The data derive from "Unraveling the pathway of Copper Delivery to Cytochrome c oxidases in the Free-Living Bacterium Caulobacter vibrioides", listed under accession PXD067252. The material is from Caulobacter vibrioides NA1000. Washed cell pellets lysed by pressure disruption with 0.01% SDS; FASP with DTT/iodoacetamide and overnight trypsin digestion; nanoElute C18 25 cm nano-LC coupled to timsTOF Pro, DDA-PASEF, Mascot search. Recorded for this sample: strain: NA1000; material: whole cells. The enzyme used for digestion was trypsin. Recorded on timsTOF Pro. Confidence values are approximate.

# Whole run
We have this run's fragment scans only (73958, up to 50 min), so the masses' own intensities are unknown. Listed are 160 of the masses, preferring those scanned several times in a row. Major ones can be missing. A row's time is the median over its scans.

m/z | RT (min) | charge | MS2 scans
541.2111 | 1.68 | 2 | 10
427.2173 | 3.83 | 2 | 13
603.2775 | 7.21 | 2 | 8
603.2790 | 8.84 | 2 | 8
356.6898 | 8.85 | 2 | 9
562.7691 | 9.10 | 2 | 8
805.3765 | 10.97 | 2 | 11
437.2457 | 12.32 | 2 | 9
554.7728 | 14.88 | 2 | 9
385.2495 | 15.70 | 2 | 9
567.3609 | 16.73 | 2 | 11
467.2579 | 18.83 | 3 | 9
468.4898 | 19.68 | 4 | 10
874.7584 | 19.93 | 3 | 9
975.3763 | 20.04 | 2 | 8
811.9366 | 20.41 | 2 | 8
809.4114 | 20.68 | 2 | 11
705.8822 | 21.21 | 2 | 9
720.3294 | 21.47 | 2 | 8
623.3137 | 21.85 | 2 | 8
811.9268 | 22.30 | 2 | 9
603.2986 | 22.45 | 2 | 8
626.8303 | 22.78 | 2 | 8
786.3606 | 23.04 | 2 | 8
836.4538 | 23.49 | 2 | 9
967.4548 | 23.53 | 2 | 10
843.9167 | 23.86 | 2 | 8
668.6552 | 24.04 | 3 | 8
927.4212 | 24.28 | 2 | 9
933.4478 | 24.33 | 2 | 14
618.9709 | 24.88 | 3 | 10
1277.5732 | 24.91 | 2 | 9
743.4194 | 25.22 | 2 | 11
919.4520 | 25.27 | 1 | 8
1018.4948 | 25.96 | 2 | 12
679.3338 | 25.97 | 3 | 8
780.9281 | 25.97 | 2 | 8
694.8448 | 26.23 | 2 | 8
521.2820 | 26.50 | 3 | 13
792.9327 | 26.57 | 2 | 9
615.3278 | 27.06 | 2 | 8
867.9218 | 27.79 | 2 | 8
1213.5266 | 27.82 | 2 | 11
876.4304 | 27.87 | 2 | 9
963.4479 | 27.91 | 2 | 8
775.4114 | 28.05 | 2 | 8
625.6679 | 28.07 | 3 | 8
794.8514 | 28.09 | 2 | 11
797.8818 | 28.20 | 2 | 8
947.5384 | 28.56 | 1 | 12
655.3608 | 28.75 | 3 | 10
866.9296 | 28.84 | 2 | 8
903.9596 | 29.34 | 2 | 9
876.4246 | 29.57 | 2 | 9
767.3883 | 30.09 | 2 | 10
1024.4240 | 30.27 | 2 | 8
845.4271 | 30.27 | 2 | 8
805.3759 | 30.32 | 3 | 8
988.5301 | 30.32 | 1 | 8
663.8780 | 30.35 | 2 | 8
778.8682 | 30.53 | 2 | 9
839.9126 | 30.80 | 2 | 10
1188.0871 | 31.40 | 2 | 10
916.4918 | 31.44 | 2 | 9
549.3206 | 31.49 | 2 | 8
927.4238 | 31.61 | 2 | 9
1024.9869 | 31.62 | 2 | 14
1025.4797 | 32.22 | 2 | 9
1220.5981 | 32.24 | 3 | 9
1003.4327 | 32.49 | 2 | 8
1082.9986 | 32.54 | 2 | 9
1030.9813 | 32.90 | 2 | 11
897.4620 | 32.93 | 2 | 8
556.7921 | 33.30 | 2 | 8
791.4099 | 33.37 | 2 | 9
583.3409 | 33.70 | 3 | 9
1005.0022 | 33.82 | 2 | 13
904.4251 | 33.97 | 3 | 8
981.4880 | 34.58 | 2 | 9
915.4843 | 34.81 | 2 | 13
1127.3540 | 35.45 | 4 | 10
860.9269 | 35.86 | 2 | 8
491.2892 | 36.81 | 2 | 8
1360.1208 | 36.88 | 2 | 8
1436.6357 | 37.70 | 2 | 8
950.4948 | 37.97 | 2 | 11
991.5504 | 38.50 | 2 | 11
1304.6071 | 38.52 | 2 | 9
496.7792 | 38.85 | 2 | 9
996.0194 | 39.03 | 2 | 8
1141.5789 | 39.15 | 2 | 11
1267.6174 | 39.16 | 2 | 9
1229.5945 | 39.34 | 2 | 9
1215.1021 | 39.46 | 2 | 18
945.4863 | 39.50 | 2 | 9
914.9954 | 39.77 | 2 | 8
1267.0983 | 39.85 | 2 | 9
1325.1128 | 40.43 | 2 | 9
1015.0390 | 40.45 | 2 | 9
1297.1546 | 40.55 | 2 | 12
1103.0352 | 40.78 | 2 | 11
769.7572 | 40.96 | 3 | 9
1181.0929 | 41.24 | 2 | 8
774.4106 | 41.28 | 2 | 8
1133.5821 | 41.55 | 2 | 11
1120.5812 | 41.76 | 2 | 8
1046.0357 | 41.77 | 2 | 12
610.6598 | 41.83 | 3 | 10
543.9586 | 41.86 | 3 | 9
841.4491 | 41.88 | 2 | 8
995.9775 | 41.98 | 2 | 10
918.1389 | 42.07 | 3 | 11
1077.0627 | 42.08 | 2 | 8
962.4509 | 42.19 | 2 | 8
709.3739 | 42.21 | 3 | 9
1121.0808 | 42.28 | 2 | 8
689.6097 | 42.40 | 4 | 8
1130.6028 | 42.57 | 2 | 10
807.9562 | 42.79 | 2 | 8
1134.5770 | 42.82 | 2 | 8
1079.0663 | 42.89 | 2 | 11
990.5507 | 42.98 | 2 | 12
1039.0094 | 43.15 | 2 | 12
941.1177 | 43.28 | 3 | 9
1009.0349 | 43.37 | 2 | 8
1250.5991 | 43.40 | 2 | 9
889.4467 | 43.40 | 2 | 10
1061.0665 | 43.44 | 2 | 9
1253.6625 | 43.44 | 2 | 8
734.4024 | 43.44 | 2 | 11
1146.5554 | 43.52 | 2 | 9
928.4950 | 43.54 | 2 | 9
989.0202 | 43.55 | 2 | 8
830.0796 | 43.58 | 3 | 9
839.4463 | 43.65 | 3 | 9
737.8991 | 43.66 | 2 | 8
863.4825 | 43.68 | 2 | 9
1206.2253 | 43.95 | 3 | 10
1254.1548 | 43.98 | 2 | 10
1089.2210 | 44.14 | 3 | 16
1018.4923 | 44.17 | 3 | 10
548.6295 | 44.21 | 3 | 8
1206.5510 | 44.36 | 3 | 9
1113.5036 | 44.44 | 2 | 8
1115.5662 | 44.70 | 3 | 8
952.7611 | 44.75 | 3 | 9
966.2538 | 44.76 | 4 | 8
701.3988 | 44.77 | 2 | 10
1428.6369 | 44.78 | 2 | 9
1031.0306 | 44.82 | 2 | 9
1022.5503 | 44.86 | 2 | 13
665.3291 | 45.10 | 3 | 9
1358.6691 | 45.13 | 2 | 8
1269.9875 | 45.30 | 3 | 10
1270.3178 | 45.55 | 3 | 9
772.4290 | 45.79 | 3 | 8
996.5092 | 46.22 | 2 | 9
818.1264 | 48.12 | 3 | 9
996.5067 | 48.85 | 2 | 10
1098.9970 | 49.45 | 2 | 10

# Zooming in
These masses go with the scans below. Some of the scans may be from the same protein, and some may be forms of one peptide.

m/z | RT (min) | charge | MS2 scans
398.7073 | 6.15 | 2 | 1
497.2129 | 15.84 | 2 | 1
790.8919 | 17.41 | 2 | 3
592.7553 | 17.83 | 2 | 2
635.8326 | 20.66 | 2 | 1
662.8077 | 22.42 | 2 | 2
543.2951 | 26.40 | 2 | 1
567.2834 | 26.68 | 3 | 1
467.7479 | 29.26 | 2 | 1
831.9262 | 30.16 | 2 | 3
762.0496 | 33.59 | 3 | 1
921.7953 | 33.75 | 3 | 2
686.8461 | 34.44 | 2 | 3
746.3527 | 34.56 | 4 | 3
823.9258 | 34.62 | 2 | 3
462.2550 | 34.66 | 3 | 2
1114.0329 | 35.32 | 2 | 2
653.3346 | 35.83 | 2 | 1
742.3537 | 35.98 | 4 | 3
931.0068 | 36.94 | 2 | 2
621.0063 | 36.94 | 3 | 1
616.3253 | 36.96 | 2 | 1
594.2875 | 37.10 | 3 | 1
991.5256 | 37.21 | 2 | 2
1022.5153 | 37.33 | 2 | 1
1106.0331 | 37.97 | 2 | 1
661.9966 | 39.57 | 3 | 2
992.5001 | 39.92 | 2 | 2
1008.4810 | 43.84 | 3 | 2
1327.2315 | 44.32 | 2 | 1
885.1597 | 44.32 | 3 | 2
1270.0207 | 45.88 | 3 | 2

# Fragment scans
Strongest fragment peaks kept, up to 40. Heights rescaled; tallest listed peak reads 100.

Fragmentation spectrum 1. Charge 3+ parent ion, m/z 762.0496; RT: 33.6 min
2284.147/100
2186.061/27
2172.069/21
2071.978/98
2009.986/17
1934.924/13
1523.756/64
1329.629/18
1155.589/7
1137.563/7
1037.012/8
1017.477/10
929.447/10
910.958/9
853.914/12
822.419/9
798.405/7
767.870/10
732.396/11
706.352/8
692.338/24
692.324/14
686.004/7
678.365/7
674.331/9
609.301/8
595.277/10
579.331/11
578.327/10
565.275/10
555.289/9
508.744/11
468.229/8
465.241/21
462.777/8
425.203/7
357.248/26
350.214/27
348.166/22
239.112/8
Ion assignments:
- 929.447: y9
- 508.744: y10 2+ +S
- 767.870: y16 2+
- 853.914: y18 2+ +TA
- 1934.924: y20 +DI
- 2071.978: y21 +H
- 350.214: b3 +IVH
- 465.241: b4 +D
- 578.327: b5 +I
- 1155.589: b12
- 678.365: b14 2+ +IS
- 732.396: b7-H2O
- 1137.563: b12-H2O
- 2284.147: precursor
Best match: IVHDITAGFGGSISAEHGLGAM[+15.9949]K
ID confidence: probable, 90%
Also possible: none
Source protein: FAD/FMN-containing dehydrogenase (CCNA_03500, A0A0H3CD86)

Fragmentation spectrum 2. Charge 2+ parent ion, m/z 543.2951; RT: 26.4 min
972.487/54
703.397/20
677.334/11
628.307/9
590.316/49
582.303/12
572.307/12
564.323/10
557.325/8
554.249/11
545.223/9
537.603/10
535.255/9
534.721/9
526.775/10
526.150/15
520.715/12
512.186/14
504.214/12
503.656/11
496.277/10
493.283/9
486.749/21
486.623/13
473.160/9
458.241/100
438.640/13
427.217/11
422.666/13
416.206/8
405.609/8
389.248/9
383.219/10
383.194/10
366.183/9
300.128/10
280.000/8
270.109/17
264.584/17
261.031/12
Ion assignments: none made
Best match: unidentified

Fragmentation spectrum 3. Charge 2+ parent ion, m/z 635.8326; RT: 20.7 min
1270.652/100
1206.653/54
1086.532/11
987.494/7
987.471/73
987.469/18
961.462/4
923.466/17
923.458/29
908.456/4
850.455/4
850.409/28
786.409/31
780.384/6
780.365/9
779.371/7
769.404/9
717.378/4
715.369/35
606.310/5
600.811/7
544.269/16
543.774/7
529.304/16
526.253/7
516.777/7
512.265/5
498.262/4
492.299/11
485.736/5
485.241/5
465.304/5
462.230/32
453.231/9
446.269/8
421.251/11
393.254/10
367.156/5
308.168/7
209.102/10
Ion assignments:
- 446.269: y4
- 779.371: y7 +GEM[+15.9949]
- 850.409: y8 +A
- 987.469: y9 +H
- 1086.532: y10 +V
- 543.774: y10 2+
- 421.251: b4
- 492.299: b5 +A
- 715.369: y7-CH4SO
- 786.409: y8-CH4SO
- 923.466: y9-CH4SO
- 485.241: y9-H2O 2+
- 1270.652: precursor
Best match: AIVHAGEM[+15.9949]ALSR
ID confidence: probable, 90%
Also possible: none
Source protein: Gluconate 2-dehydrogenase (CCNA_02230, A0A0H3C9W1)

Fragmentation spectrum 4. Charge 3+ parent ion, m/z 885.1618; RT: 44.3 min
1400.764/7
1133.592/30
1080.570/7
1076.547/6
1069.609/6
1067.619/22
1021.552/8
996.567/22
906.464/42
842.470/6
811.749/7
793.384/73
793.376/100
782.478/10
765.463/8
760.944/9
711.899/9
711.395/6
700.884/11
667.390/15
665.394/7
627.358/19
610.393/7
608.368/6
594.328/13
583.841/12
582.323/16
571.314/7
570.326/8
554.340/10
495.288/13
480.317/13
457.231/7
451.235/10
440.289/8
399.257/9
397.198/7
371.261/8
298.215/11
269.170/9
Ion assignments:
- 793.384: y7
- 397.198: y7 2+
- 906.464: y8 +I
- 1133.592: y11 +GGI
- 1400.764: y14 +PAV
- 700.884: y14 2+
- 298.215: b3 +IIA
- 399.257: b4 +T
- 782.478: b8
- 996.567: b10 +DV
- 1067.619: b11 +A
- 480.317: b5-H2O
- 665.394: b7-H2O
- 765.463: b8-NH3
Best match: IIATVGQVDVAVSPAVGGIIPGYETAR
ID confidence: probable, 90%
Also possible: none
Source protein: Orotate phosphoribosyltransferase (pyrE, B8H621)

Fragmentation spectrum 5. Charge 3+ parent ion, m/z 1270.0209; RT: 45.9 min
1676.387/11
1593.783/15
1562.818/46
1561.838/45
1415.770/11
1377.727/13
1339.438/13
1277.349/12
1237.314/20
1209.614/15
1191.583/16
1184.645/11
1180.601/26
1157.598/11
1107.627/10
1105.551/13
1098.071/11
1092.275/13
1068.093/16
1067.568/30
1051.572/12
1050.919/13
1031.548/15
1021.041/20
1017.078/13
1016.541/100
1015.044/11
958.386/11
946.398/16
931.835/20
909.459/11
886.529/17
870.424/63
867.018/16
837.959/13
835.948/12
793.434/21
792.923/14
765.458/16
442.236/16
Ion assignments:
- 870.424: y8
- 1561.838: y15
- 837.959: y16 2+ +L
- 1015.044: y20 2+
- 1180.601: y23 2+ +PAY
- 442.236: b5
- 765.458: b8 +PLI
- 1107.627: b12
Best match: ADVGVPLIALASLEVPAYPADALPPELAAIPIEDPGSR
ID confidence: uncertain, 60%
Also possible: none
Source protein: Orotate phosphoribosyltransferase (pyrE, B8H621), if the peptide is right

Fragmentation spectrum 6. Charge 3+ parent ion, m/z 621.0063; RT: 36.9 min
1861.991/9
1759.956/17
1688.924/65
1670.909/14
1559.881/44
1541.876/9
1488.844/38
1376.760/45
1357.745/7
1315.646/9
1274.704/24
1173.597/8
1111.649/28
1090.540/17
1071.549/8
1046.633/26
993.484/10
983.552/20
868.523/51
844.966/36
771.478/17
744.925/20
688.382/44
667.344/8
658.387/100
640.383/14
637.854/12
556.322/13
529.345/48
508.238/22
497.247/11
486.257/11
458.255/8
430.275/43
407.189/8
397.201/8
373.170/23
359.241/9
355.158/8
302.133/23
Ion assignments:
- 359.241: y3 +ALR
- 430.275: y4 +A
- 529.345: y5 +V
- 658.387: y6 +E
- 771.478: y7 +I
- 868.523: y8 +P
- 983.552: y9 +D
- 1111.649: y10 +K
- 556.322: y10 2+
- 1274.704: y11 +Y
- 637.854: y11 2+
- 688.382: y12 2+ +T
- 1488.844: y13 +L
- 744.925: y13 2+
- 1559.881: y14 +A
- 1688.924: y15 +E
- 844.966: y15 2+
- 1759.956: y16 +A
- 302.133: b3 +TAE
- 373.170: b4 +A
- 486.257: b5 +L
- 993.484: b9
- 497.247: b9 2+
- 1090.540: b10 +P
- 640.383: y6-H2O
- 1357.745: y12-H2O
- 1541.876: y14-H2O
- 1670.909: y15-H2O
- 355.158: b4-H2O
- 1315.646: b12-NH3
- 407.189: internal YKD
- 508.238: internal TYKD
Best match: TAEALTYKDPIEVAALR
ID confidence: secure, 99%
Also possible: none
Source protein: FAD/FMN-containing dehydrogenase (CCNA_03500, A0A0H3CD86)

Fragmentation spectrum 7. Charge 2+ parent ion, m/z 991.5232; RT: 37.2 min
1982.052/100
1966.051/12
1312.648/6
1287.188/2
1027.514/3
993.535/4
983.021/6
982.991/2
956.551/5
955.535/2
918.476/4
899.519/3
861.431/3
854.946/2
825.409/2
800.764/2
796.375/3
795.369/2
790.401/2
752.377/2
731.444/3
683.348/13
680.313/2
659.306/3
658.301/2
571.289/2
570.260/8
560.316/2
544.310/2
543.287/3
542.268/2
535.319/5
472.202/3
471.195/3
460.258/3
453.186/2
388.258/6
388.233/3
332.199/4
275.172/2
Ion assignments:
- 275.172: y2 +QK
- 388.258: y3 +L
- 535.319: y4 +F
- 731.444: y6 +PV
- 955.535: y8 +HS
- 471.195: b4
- 570.260: b5 +V
- 683.348: b6 +L
- 1027.514: b10
- 918.476: b17 2+
- 453.186: b4-H2O
- 752.377: b7-H2O
- 542.268: a5
- 983.021: precursor-NH3 2+
- 1982.052: precursor
Best match: EGHFVLSSGLHSPVFLQK
ID confidence: secure, 99%
Also possible: none
Source protein: Orotate phosphoribosyltransferase (pyrE, B8H621)

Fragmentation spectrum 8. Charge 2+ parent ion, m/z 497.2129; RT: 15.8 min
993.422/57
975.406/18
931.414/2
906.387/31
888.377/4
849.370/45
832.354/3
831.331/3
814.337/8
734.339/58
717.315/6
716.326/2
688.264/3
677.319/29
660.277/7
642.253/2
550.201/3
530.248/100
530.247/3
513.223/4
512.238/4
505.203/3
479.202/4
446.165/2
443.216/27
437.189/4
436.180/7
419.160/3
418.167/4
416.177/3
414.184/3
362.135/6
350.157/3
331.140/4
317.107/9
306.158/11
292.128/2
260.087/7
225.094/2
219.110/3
Ion assignments:
- 306.158: y2 +MR
- 443.216: y3 +H
- 530.248: y4 +S
- 677.319: y5 +F
- 734.339: y6 +G
- 849.370: y7 +D
- 906.387: y8 +G
- 260.087: b3 +SGD
- 317.107: b4 +G
- 688.264: b7 +FSH
- 512.238: y4-H2O
- 513.223: y4-NH3
- 716.326: y6-H2O
- 717.315: y6-NH3
- 416.177: y7-H2O 2+
- 888.377: y8-H2O
- 446.165: b5-H2O
- 993.422: precursor
- 292.128: internal GFS
Best match: SGDGFSHMR
ID confidence: secure, 99%
Also possible: none
Source protein: Ubiquinol oxidase subunit 2 (qoxA, A0A0H3C994)

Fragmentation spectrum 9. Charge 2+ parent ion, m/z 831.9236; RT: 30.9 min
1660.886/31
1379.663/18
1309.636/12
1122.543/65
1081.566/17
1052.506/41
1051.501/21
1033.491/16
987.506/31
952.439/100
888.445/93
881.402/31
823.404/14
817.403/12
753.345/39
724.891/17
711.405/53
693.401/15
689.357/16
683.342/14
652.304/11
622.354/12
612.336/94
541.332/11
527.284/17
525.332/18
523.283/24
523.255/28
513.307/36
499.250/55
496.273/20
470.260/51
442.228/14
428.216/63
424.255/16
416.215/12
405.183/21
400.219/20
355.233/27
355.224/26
Ion assignments:
- 523.255: y4
- 652.304: y5 +E
- 753.345: y6 +T
- 881.402: y7 +Q
- 952.439: y8 +A
- 1051.501: y9 +V
- 1122.543: y10 +A
- 355.233: b4
- 470.260: b5 +D
- 612.336: b7 +AA
- 711.405: b8 +V
- 405.183: y3-NH3
- 817.403: y7-CH4SO
- 888.445: y8-CH4SO
- 987.506: y9-CH4SO
- 1033.491: y9-H2O
- 523.283: b6-H2O
- 823.404: precursor-NH3 2+
- 400.219: internal VAQT
Best match: GLIADAAVAQTETQM[+15.9949]K
ID confidence: secure, 99%
Also possible: none
Source protein: FAD/FMN-containing dehydrogenase (CCNA_03500, A0A0H3CD86)

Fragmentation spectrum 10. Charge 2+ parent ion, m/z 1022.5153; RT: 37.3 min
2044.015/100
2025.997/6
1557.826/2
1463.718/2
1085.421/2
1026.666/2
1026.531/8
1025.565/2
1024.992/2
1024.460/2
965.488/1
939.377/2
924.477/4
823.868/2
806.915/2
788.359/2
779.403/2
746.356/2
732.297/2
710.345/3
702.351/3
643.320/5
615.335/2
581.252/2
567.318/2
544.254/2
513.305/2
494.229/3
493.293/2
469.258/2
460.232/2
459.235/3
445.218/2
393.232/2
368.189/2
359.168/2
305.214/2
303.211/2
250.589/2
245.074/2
Ion assignments:
- 303.211: y2 +KR
- 710.345: y5 +EYD
- 924.477: y7 +TL
- 779.403: y13 2+
- 965.488: y17 2+
- 544.254: b7
- 643.320: b8 +V
- 1463.718: b15
- 2044.015: precursor
Best match: GGLGMAGVYNVTTLEYDKR
ID confidence: probable, 90%
Also possible: none
Source protein: Ubiquinol oxidase subunit 2 (qoxA, A0A0H3C994)

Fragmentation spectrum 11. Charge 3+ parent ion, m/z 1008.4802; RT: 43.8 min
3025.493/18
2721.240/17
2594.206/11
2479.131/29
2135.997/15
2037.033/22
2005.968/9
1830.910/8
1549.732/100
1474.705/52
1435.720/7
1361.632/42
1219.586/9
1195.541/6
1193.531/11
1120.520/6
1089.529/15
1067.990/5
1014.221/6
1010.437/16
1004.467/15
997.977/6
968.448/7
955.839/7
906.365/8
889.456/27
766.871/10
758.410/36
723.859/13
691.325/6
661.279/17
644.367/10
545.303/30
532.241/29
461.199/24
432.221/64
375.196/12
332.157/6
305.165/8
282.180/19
Ion assignments:
- 375.196: y3 +AER
- 432.221: y4 +G
- 545.303: y5 +L
- 644.367: y6 +V
- 758.410: y7 +N
- 889.456: y8 +M
- 1089.529: y10 +AE
- 691.325: y12 2+ +YE
- 1549.732: y14 +PA
- 1830.910: y17 +PAI
- 1193.531: b10
- 1361.632: b12 +PA
- 1474.705: b13 +I
- 1067.990: b19 2+
- 2479.131: b22 +MNV
- 282.180: internal PAI
- 532.241: internal PAYEA
- 661.279: internal PAYEAE
Best match: VTAFMDEHVYPAIPAYEAEMNVLGAER
ID confidence: probable, 90%
Also possible: none
Source protein: Acyl-CoA dehydrogenase (CCNA_00726, A0A0H3C5E8)

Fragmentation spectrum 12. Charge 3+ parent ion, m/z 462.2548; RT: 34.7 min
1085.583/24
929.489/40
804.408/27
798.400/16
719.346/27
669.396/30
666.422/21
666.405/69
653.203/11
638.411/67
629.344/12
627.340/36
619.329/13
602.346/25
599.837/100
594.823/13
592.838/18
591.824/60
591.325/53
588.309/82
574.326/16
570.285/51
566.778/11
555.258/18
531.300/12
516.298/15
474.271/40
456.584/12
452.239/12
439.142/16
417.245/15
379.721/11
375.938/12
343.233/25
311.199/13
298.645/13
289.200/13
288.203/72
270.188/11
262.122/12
Ion assignments:
- 288.203: y2 +IR
- 417.245: y3 +E
- 474.271: y4 +G
- 588.309: y5 +N
- 719.346: y6 +M
- 929.489: y8 +PL
- 1085.583: y9 +R
- 599.837: y10 2+ +L
- 666.405: b5
- 591.325: y10-NH3 2+
- 638.411: a5
- 456.584: precursor-NH3 3+
- 591.824: y10-NH3 2+ isotope
Best match: WLRPLMNGEIR
ID confidence: secure, 99%
Also possible: none
Source protein: Acyl-CoA dehydrogenase (CCNA_00726, A0A0H3C5E8)

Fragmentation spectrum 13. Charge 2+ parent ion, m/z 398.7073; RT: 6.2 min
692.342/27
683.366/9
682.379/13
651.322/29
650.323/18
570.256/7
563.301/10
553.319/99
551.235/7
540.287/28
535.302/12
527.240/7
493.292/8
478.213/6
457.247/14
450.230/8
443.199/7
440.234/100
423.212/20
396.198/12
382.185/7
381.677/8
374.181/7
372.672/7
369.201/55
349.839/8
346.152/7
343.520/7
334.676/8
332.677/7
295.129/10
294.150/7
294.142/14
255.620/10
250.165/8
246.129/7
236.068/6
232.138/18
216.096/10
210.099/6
Ion assignments:
- 232.138: y2 +GR
- 369.201: y3 +H
- 440.234: y4 +A
- 553.319: y5 +L
- 423.212: y4-NH3
- 332.677: y6-H2O 2+
- 216.096: a2
Best match: NELAHGR
ID confidence: secure, 99%
Also possible: none
Source protein: RiboL-PSP-HEPN domain-containing protein (CCNA_01785, A0A0H3C941)

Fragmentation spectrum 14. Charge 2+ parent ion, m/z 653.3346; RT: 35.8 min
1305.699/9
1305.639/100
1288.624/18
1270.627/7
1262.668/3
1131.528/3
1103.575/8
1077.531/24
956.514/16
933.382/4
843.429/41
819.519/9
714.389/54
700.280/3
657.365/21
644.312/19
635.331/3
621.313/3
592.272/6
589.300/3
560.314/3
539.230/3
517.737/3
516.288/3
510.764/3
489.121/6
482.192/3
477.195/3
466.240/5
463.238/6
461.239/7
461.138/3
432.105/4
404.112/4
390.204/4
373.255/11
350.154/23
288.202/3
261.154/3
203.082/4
Ion assignments:
- 288.202: y2 +IR
- 560.314: y5 +GQS
- 657.365: y6 +P
- 714.389: y7 +G
- 843.429: y8 +E
- 956.514: y9 +L
- 1103.575: y10 +F
- 203.082: b2 +MA
- 350.154: b3 +F
- 463.238: b4 +L
- 592.272: b5 +E
- 1131.528: b11
- 390.204: internal FLE
- 461.239: internal AFLE
Best match: MAFLEGPGQSIR
ID confidence: secure, 99%
Also possible: none
Source protein: Gluconate 2-dehydrogenase (CCNA_02230, A0A0H3C9W1)

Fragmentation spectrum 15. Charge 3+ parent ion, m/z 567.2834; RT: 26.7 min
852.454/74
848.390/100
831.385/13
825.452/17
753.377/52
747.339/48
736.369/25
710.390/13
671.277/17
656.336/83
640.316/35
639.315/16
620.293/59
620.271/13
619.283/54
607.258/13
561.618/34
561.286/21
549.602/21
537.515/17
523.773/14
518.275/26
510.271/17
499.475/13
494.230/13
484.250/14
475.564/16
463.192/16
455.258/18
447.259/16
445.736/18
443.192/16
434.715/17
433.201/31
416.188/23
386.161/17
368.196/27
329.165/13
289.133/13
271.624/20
Ion assignments:
- 433.201: y3 +EER
- 619.283: y4 +W
- 747.339: y5 +Q
- 848.390: y6 +T
- 656.336: b5
- 753.377: b6 +P
- 852.454: b7 +V
- 416.188: y6-NH3 2+
- 510.271: b4-NH3
- 639.315: b5-NH3
- 736.369: b6-NH3
- 368.196: b6-H2O 2+
- 561.286: precursor-H2O 3+
- 561.618: precursor-NH3 3+
Best match: QIREEPVTQWEER
ID confidence: secure, 99%
Also possible: none
Source protein: RiboL-PSP-HEPN domain-containing protein (CCNA_01785, A0A0H3C941)

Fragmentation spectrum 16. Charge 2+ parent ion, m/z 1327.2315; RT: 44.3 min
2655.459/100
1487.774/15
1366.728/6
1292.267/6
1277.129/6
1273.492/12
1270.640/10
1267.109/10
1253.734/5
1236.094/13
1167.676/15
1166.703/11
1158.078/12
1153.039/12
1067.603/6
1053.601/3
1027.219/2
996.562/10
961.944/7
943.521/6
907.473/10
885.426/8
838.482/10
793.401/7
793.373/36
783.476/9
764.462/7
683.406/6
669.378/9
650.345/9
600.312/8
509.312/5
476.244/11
Same neutral mass as scan 4, at another charge and at about the same time. Recurring here: scan 4's b10, b11 and y7.
Ion assignments:
- 476.244: y4
- 793.373: y7 +PGY
- 1487.774: y15
- 683.406: b7
- 996.562: b10 +VDV
- 1067.603: b11 +A
- 764.462: b8-H2O
Best match: IIATVGQVDVAVSPAVGGIIPGYETAR
ID confidence: probable, 90%
Also possible: none
Source protein: Orotate phosphoribosyltransferase (pyrE, B8H621)

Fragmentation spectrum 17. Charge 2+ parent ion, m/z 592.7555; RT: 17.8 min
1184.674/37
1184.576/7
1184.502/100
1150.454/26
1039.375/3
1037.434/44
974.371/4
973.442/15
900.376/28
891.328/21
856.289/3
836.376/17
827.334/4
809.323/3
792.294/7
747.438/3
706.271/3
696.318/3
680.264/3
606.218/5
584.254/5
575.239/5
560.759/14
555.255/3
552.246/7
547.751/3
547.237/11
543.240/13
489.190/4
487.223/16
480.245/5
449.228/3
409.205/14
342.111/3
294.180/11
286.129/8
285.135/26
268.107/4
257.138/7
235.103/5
Ion assignments:
- 294.180: y2 +FK
- 409.205: y3 +D
- 480.245: y4 +A
- 696.318: y6 +SE
- 900.376: y8 +GM[+15.9949]
- 1037.434: y9 +H
- 285.135: b2 +FH
- 489.190: b4 +GM[+15.9949]
- 891.328: b8
- 836.376: y8-CH4SO
- 973.442: y9-CH4SO
- 827.334: b8-CH4SO
- 257.138: a2
- 560.759: precursor-CH4SO 2+
- 1184.502: precursor
Best match: FHGM[+15.9949]SEADFK
ID confidence: secure, 99%
Also possible: none
Source protein: Ubiquinol oxidase subunit 2 (qoxA, A0A0H3C994)

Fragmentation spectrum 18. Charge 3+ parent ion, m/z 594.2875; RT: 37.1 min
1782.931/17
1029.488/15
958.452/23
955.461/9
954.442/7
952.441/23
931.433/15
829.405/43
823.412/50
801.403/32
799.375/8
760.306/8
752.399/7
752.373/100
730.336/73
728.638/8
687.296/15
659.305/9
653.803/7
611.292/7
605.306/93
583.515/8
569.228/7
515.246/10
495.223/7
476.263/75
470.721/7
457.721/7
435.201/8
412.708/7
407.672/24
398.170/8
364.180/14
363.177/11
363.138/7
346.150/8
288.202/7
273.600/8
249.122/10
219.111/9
Ion assignments:
- 363.177: y3 +MGR
- 476.263: y4 +L
- 605.306: y5 +E
- 752.373: y6 +F
- 823.412: y7 +A
- 952.441: y8 +E
- 659.305: b7
- 730.336: b8 +A
- 829.405: b9 +V
- 958.452: b10 +E
- 1029.488: b11 +A
- 515.246: b11 2+
- 346.150: y3-NH3
- 470.721: b10-H2O 2+
- 219.111: internal AF
Best match: AKDETGGAVEAFELMGR
ID confidence: secure, 99%
Also possible: none
Source protein: FAD/FMN-containing dehydrogenase (CCNA_03500, A0A0H3CD86)

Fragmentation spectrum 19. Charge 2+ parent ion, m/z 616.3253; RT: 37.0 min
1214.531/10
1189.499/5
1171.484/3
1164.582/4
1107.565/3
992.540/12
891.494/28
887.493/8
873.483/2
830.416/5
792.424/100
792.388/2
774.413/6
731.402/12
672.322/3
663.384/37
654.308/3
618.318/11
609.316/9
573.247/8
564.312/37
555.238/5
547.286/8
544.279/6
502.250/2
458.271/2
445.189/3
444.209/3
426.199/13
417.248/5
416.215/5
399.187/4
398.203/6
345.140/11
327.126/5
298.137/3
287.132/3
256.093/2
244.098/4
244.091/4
Ion assignments:
- 547.286: y5
- 618.318: y6 +A
- 731.402: y7 +L
- 887.493: y9 +GV
Best match: TGWGVLAVEGSR
ID confidence: probable, 90%
Also possible: none
Source protein: Crossover junction endodeoxyribonuclease RuvC (ruvC, Q9A3G6)

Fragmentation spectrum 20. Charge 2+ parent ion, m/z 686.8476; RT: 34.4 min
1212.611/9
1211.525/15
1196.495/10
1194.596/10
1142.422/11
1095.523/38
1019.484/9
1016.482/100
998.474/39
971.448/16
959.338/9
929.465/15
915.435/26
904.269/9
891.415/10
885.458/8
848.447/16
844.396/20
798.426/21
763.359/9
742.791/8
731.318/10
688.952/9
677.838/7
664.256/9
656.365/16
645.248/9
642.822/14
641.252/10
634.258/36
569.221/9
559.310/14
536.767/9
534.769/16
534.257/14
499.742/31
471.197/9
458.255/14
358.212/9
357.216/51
Ion assignments:
- 357.216: y4
- 458.255: y5 +T
- 634.258: b5
- 731.318: b6 +P
- 844.396: b7 +L
- 915.435: b8 +A
- 1016.482: b9 +T
- 1212.611: b11 +PV
- 998.474: b9-H2O
- 499.742: b9-H2O 2+
- 1095.523: b10-H2O
- 1194.596: b11-H2O
- 677.838: precursor-H2O 2+
- 471.197: internal FHGE
Best match: YFHGEPLATPVAA
ID confidence: secure, 99%
Also possible: none
Source protein: Gluconate 2-dehydrogenase (CCNA_02230, A0A0H3C9W1)

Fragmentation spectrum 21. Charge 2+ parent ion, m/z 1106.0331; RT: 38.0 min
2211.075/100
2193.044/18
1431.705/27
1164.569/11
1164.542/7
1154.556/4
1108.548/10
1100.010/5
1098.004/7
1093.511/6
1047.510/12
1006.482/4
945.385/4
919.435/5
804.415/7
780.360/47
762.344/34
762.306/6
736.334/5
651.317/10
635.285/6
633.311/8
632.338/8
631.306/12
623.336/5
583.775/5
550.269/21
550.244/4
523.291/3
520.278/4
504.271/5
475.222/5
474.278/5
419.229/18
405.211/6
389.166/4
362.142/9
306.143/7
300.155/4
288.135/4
Ion assignments:
- 405.211: y3 +ETR
- 632.338: y5 +NI
- 804.415: y7 +AT
- 919.435: y8 +D
- 1006.482: y9 +S
- 1093.511: y10 +S
- 1164.542: y11 +A
- 1431.705: y14 +PAV
- 306.143: b3 +SAF
- 419.229: b4 +L
- 550.269: b5 +M
- 651.317: b6 +T
- 780.360: b7 +E
- 1047.510: b10 +PAV
- 288.135: b3-H2O
- 633.311: b6-H2O
- 762.344: b7-H2O
- 475.222: internal LMTE
Best match: SAFLMTEPAVASSDATNIETR
ID confidence: secure, 99%
Also possible: none
Source protein: Acyl-CoA dehydrogenase (CCNA_00726, A0A0H3C5E8)

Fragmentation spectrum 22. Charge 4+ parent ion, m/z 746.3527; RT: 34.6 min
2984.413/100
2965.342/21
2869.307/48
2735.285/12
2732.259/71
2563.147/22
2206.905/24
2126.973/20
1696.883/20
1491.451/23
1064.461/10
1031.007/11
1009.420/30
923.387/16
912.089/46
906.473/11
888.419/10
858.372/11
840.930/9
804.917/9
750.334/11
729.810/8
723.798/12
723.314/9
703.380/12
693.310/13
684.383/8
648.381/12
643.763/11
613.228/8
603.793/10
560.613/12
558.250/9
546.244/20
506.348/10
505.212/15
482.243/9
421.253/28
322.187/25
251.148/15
Ion assignments:
- 546.244: y4
- 693.310: y5 +F
- 750.334: y6 +G
- 1009.420: y9 +SGD
- 505.212: y9 2+
- 643.763: y11 2+ +NY
- 2206.905: y20
- 2732.259: y25
- 2869.307: y26 +H
- 251.148: b2 +LH
- 322.187: b3 +A
- 421.253: b4 +V
- 648.381: b6 +IN
- 1696.883: b16
- 1031.007: b19 2+ +NYS
- 482.243: y4-CH4SO
- 804.917: b15-NH3 2+
Best match: LHAVINKPGQFEGFSANYSGDGFSHM[+15.9949]R
ID confidence: probable, 90%
Also possible: none
Source protein: Ubiquinol oxidase subunit 2 (qoxA, A0A0H3C994)

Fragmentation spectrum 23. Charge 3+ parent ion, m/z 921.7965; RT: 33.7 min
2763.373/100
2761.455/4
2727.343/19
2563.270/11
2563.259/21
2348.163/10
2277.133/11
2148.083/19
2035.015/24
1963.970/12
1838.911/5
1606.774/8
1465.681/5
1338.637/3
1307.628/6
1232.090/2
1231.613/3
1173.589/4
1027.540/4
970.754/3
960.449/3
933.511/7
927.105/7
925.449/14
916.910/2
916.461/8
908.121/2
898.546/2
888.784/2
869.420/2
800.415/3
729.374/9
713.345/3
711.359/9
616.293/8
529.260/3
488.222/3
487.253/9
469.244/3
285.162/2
Ion assignments: none made
Best match: not identified
Seems to contain ions of: VTTNAEIAQVGTISANGDKEVGEM[+15.9949]IAK [z=3] - b5 487.253, b6 616.293, b7 729.374, b8 800.415, b10 1027.540

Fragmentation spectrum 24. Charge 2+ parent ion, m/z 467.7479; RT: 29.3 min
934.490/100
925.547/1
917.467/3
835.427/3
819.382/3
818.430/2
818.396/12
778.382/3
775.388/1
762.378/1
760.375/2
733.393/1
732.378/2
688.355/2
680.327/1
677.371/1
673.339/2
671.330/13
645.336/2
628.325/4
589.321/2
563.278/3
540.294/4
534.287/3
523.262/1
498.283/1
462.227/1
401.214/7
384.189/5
Ion assignments:
- 401.214: y3 +PER
- 688.355: y5 +MR
- 835.427: y6 +F
- 534.287: b4
- 760.375: b6 +PE
- 384.189: y3-NH3
- 540.294: y4-NH3
- 671.330: y5-NH3
- 818.396: y6-NH3
- 934.490: precursor
Best match: VFMRPER
ID confidence: secure, 99%
Also possible: none
Source protein: Orotate phosphoribosyltransferase (pyrE, B8H621)

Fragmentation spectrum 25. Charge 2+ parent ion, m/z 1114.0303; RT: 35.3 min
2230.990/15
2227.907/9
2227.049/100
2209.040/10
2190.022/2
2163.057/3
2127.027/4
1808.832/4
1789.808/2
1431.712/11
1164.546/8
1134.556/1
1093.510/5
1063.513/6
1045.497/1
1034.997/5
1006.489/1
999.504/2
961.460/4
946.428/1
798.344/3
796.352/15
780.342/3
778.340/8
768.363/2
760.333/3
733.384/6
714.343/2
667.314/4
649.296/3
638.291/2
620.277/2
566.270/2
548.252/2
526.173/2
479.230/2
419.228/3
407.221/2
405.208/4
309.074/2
Relative to scan 21, the neutral mass is about 15.99 Da heavier. Shared peaks include scan 21's b4, y3, y9, y10, y11 and y14. Moved by the same mass: scan 21's b5 to 566.270, b6 to 667.314, b7 to 796.352, b10 to 1063.513.
Ion assignments:
- 405.208: y3 +ETR
- 733.384: y6 +TNI
- 1006.489: y9 +SDA
- 1093.510: y10 +S
- 1164.546: y11 +A
- 1431.712: y14 +PAV
- 1808.832: y17 +M[+15.9949]TE
- 961.460: y18 2+ +L
- 1034.997: y19 2+ +F
- 419.228: b4
- 566.270: b5 +M[+15.9949]
- 667.314: b6 +T
- 796.352: b7 +E
- 1063.513: b10 +PAV
- 1134.556: b11 +A
- 548.252: b5-H2O
- 649.296: b6-H2O
- 778.340: b7-H2O
- 946.428: b9-H2O
- 1045.497: b10-H2O
- 768.363: a7
- 2227.049: precursor
- 479.230: internal AFLM[+15.9949]
Best match: SAFLM[+15.9949]TEPAVASSDATNIETR
ID confidence: secure, 99%
Also possible: none
Source protein: Acyl-CoA dehydrogenase (CCNA_00726, A0A0H3C5E8)

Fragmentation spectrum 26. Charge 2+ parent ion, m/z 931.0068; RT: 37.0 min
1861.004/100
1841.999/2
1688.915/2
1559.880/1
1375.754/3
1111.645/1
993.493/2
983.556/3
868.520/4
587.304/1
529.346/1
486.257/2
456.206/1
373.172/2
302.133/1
The same neutral mass as scan 6, in a different charge state and at about the same time. The peaks in common include that scan's b5, b9, y5, y8, y9, y10, y14 and y15.
Ion assignments:
- 529.346: y5
- 868.520: y8 +PIE
- 983.556: y9 +D
- 1111.645: y10 +K
- 1375.754: y12 +TY
- 1559.880: y14 +AL
- 1688.915: y15 +E
- 302.133: b3 +TAE
- 373.172: b4 +A
- 486.257: b5 +L
- 587.304: b6 +T
- 993.493: b9 +YKD
- 1861.004: precursor
Best match: TAEALTYKDPIEVAALR
ID confidence: secure, 99%
Also possible: none
Source protein: FAD/FMN-containing dehydrogenase (CCNA_03500, A0A0H3CD86)

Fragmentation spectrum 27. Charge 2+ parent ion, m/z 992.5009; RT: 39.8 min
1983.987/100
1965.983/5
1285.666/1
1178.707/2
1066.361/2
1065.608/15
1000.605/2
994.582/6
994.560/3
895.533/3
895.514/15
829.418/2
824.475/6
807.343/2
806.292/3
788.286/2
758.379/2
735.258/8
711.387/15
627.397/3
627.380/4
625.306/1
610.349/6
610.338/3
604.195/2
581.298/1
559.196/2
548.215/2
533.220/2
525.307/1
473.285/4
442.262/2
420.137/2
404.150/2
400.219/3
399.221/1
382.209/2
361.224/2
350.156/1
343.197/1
Ion assignments:
- 473.285: y4
- 610.338: y5 +H
- 711.387: y6 +T
- 824.475: y7 +I
- 895.514: y8 +A
- 994.582: y9 +V
- 1065.608: y10 +A
- 1178.707: y11 +L
- 735.258: b7
- 806.292: b8 +A
- 788.286: b8-H2O
- 1983.987: precursor
Best match: TTADC[+57.0215]ADALAVAITHANLR
ID confidence: secure, 99%
Also possible: none
Source protein: Crossover junction endodeoxyribonuclease RuvC (ruvC, Q9A3G6)

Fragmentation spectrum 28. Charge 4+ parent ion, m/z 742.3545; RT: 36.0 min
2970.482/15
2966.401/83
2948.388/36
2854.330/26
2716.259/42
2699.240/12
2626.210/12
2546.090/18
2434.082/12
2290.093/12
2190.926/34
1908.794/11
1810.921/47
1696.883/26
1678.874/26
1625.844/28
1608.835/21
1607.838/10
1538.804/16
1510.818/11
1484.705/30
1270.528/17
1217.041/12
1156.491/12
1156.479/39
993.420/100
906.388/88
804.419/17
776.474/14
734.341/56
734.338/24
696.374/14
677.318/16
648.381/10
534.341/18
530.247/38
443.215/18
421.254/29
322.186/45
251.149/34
Relative to scan 22, the neutral mass is about 15.99 Da lighter. The peaks in common include scan 22's b2, b3, b4, b6 and b16. Moved by the same mass: scan 22's y4 to 530.247, y5 to 677.318, y6 to 734.341, y9 to 993.420, y20 to 2190.926.
Ion assignments:
- 443.215: y3 +HMR
- 530.247: y4 +S
- 677.318: y5 +F
- 734.341: y6 +G
- 906.388: y8 +GD
- 993.420: y9 +S
- 1156.479: y10 +Y
- 1270.528: y11 +N
- 1908.794: y17
- 2190.926: y20 +PGQ
- 1217.041: y22 2+ +NK
- 2716.259: y25 +AVI
- 251.149: b2 +LH
- 322.186: b3 +A
- 421.254: b4 +V
- 534.341: b5 +I
- 648.381: b6 +N
- 776.474: b7 +K
- 696.374: b13 2+
- 1538.804: b14 +F
- 1625.844: b15 +S
- 1696.883: b16 +A
- 1810.921: b17 +N
- 2290.093: b22
- 2699.240: y25-NH3
- 1607.838: b15-H2O
- 1608.835: b15-NH3
- 804.419: b15-H2O 2+
- 1678.874: b16-H2O
- 1510.818: a14
- 2966.401: precursor
Best match: LHAVINKPGQFEGFSANYSGDGFSHMR
ID confidence: secure, 99%
Also possible: none
Source protein: Ubiquinol oxidase subunit 2 (qoxA, A0A0H3C994)

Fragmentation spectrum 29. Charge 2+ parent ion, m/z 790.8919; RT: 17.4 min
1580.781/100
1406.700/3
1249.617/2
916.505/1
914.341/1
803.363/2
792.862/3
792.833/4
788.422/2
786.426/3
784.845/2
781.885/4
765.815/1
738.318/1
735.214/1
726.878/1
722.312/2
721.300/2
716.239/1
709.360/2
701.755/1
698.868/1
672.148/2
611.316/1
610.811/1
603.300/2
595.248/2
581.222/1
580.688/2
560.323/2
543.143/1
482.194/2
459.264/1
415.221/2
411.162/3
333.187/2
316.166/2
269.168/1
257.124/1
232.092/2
Ion assignments:
- 333.187: y2 +WK
- 560.323: y5 +GAV
- 786.426: y7 +PE
- 411.162: b4
- 482.194: b5 +A
- 316.166: y2-NH3
- 781.885: precursor-H2O 2+
- 1580.781: precursor
Best match: EGHSAGQKPEGAVWK
ID confidence: probable, 90%
Also possible: none
Source protein: FAD/FMN-containing dehydrogenase (CCNA_03500, A0A0H3CD86)

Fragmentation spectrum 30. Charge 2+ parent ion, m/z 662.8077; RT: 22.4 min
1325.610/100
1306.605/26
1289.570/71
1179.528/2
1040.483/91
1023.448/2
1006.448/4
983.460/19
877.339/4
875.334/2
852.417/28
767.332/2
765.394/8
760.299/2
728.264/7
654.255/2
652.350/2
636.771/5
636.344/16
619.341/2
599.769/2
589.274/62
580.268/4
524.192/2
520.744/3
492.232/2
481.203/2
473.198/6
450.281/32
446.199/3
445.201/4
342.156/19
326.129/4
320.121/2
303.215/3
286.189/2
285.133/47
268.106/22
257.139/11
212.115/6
Ion assignments:
- 303.215: y2 +KR
- 450.281: y3 +F
- 636.344: y5 +AD
- 765.394: y6 +E
- 852.417: y7 +S
- 983.460: y8 +M
- 492.232: y8 2+
- 1040.483: y9 +G
- 520.744: y9 2+
- 589.274: y10 2+ +H
- 285.133: b2 +FH
- 342.156: b3 +G
- 473.198: b4 +M
- 760.299: b7 +SEA
- 875.334: b8 +D
- 286.189: y2-NH3
- 1023.448: y9-NH3
- 580.268: y10-H2O 2+
- 257.139: a2
- 445.201: a4
- 326.129: internal HGM
Best match: FHGMSEADFKR
ID confidence: secure, 99%
Also possible: none
Source protein: Ubiquinol oxidase subunit 2 (qoxA, A0A0H3C994)

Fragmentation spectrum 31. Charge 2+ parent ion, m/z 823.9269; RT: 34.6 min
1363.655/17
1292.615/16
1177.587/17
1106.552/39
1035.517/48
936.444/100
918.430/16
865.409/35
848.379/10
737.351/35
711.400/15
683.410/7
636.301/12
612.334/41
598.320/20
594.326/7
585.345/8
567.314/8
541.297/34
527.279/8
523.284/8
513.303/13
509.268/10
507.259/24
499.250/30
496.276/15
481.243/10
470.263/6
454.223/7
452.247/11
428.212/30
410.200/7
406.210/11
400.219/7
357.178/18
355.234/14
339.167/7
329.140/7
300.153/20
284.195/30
Against scan 9, the neutral mass is about 15.99 Da lighter. The peaks in common include that scan's b4, b5, b7 and b8. Moved by the same mass: that scan's y4 to 507.259, y5 to 636.301, y6 to 737.351, y7 to 865.409, y8 to 936.444.
Ion assignments:
- 406.210: y3 +QMK
- 507.259: y4 +T
- 636.301: y5 +E
- 737.351: y6 +T
- 865.409: y7 +Q
- 936.444: y8 +A
- 1035.517: y9 +V
- 1106.552: y10 +A
- 1177.587: y11 +A
- 1292.615: y12 +D
- 1363.655: y13 +A
- 284.195: b3 +GLI
- 355.234: b4 +A
- 470.263: b5 +D
- 541.297: b6 +A
- 612.334: b7 +A
- 711.400: b8 +V
- 848.379: y7-NH3
- 918.430: y8-H2O
- 452.247: b5-H2O
- 523.284: b6-H2O
- 594.326: b7-H2O
- 513.303: a6
- 683.410: a8
- 300.153: internal IAD
- 357.178: internal DAAV
- 400.219: internal VAQT
Best match: GLIADAAVAQTETQMK
ID confidence: secure, 99%
Also possible: none
Source protein: FAD/FMN-containing dehydrogenase (CCNA_03500, A0A0H3CD86)

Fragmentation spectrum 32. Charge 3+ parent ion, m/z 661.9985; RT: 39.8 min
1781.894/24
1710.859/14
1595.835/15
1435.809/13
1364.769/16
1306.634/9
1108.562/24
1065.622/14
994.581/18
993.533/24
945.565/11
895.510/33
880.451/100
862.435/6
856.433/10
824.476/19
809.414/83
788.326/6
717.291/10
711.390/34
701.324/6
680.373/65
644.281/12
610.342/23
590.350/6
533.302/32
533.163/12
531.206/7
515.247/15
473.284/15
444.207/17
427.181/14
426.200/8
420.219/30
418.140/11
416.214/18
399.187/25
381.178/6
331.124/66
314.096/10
The same neutral mass as scan 27, at another charge and at about the same time. Shared peaks include that scan's y4, y5, y6, y7, y8, y9 and y10.
Ion assignments:
- 473.284: y4
- 610.342: y5 +H
- 711.390: y6 +T
- 824.476: y7 +I
- 895.510: y8 +A
- 994.581: y9 +V
- 1065.622: y10 +A
- 1364.769: y13 +DAL
- 1435.809: y14 +A
- 1595.835: y15 +C[+57.0215]
- 1710.859: y16 +D
- 1781.894: y17 +A
- 418.140: internal ADC[+57.0215]A
Best match: TTADC[+57.0215]ADALAVAITHANLR
ID confidence: secure, 99%
Also possible: none
Source protein: Crossover junction endodeoxyribonuclease RuvC (ruvC, Q9A3G6)

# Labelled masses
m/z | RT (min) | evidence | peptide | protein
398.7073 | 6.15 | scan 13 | NELAHGR | RiboL-PSP-HEPN domain-containing protein (A0A0H3C941)
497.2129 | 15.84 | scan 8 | SGDGFSHMR | qoxA
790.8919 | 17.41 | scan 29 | EGHSAGQKPEGAVWK | FAD/FMN-containing dehydrogenase (A0A0H3CD86)
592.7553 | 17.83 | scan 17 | FHGM[+15.9949]SEADFK | qoxA
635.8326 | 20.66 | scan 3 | AIVHAGEM[+15.9949]ALSR | Gluconate 2-dehydrogenase (A0A0H3C9W1)
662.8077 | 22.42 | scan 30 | FHGMSEADFKR | qoxA
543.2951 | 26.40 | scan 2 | unlabelled | -
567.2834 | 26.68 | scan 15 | QIREEPVTQWEER | RiboL-PSP-HEPN domain-containing protein (A0A0H3C941)
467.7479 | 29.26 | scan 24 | VFMRPER | pyrE
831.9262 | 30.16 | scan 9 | GLIADAAVAQTETQM[+15.9949]K | FAD/FMN-containing dehydrogenase (A0A0H3CD86)
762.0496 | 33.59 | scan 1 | IVHDITAGFGGSISAEHGLGAM[+15.9949]K | FAD/FMN-containing dehydrogenase (A0A0H3CD86)
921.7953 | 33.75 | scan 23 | unlabelled | -
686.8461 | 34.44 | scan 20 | YFHGEPLATPVAA | Gluconate 2-dehydrogenase (A0A0H3C9W1)
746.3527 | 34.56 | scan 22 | LHAVINKPGQFEGFSANYSGDGFSHM[+15.9949]R | qoxA
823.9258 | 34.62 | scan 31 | GLIADAAVAQTETQMK | FAD/FMN-containing dehydrogenase (A0A0H3CD86)
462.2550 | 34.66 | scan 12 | WLRPLMNGEIR | Acyl-CoA dehydrogenase (A0A0H3C5E8)
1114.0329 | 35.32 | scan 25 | SAFLM[+15.9949]TEPAVASSDATNIETR | Acyl-CoA dehydrogenase (A0A0H3C5E8)
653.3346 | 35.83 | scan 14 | MAFLEGPGQSIR | Gluconate 2-dehydrogenase (A0A0H3C9W1)
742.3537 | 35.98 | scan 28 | LHAVINKPGQFEGFSANYSGDGFSHMR | qoxA
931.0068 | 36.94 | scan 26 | TAEALTYKDPIEVAALR | FAD/FMN-containing dehydrogenase (A0A0H3CD86)
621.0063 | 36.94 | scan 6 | TAEALTYKDPIEVAALR | FAD/FMN-containing dehydrogenase (A0A0H3CD86)
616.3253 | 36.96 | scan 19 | TGWGVLAVEGSR | ruvC
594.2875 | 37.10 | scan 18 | AKDETGGAVEAFELMGR | FAD/FMN-containing dehydrogenase (A0A0H3CD86)
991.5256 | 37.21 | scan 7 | EGHFVLSSGLHSPVFLQK | pyrE
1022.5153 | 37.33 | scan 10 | GGLGMAGVYNVTTLEYDKR | qoxA
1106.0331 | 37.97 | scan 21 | SAFLMTEPAVASSDATNIETR | Acyl-CoA dehydrogenase (A0A0H3C5E8)
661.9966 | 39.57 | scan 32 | TTADC[+57.0215]ADALAVAITHANLR | ruvC
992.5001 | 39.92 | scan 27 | TTADC[+57.0215]ADALAVAITHANLR | ruvC
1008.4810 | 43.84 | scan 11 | VTAFMDEHVYPAIPAYEAEMNVLGAER | Acyl-CoA dehydrogenase (A0A0H3C5E8)
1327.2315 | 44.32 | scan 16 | IIATVGQVDVAVSPAVGGIIPGYETAR | pyrE
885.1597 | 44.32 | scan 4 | IIATVGQVDVAVSPAVGGIIPGYETAR | pyrE
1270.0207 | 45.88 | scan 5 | ADVGVPLIALASLEVPAYPADALPPELAAIPIEDPGSR (uncertain) | pyrE, if the peptide is right

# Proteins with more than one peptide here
- Scans 1, 6, 9, 18, 26, 29 and 31: 5 peptides of FAD/FMN-containing dehydrogenase (CCNA_03500, A0A0H3CD86). These scans cover residues 242-258, 310-325, 332-346 and 412-451 of its 469 residues.
- Scans 3, 14 and 20: 3 peptides of Gluconate 2-dehydrogenase (CCNA_02230, A0A0H3C9W1). These scans cover residues 41-64 and 307-319 of its 319 residues.
- Scans 4, 7, 16 and 24: 3 peptides of Orotate phosphoribosyltransferase (pyrE, B8H621). These scans cover residues 18-35, 38-44 and 56-82 of its 194 residues. Scan 5 may belong here too.
- Scans 8, 10, 17, 22, 28 and 30: 5 peptides of Ubiquinol oxidase subunit 2 (qoxA, A0A0H3C994). These scans cover residues 205-231, 234-244 and 309-327 of its 353 residues.
- Scans 11, 12, 21 and 25: 3 peptides of Acyl-CoA dehydrogenase (CCNA_00726, A0A0H3C5E8). These scans cover residues 16-42 and 133-164 of its 435 residues.
- Scans 13 and 15: 2 peptides of RiboL-PSP-HEPN domain-containing protein (CCNA_01785, A0A0H3C941). These scans cover residues 115-121 and 142-154 of its 203 residues.
- Scans 19, 27 and 32: 2 peptides of Crossover junction endodeoxyribonuclease RuvC (ruvC, Q9A3G6). These scans cover residues 21-32 and 144-162 of its 169 residues.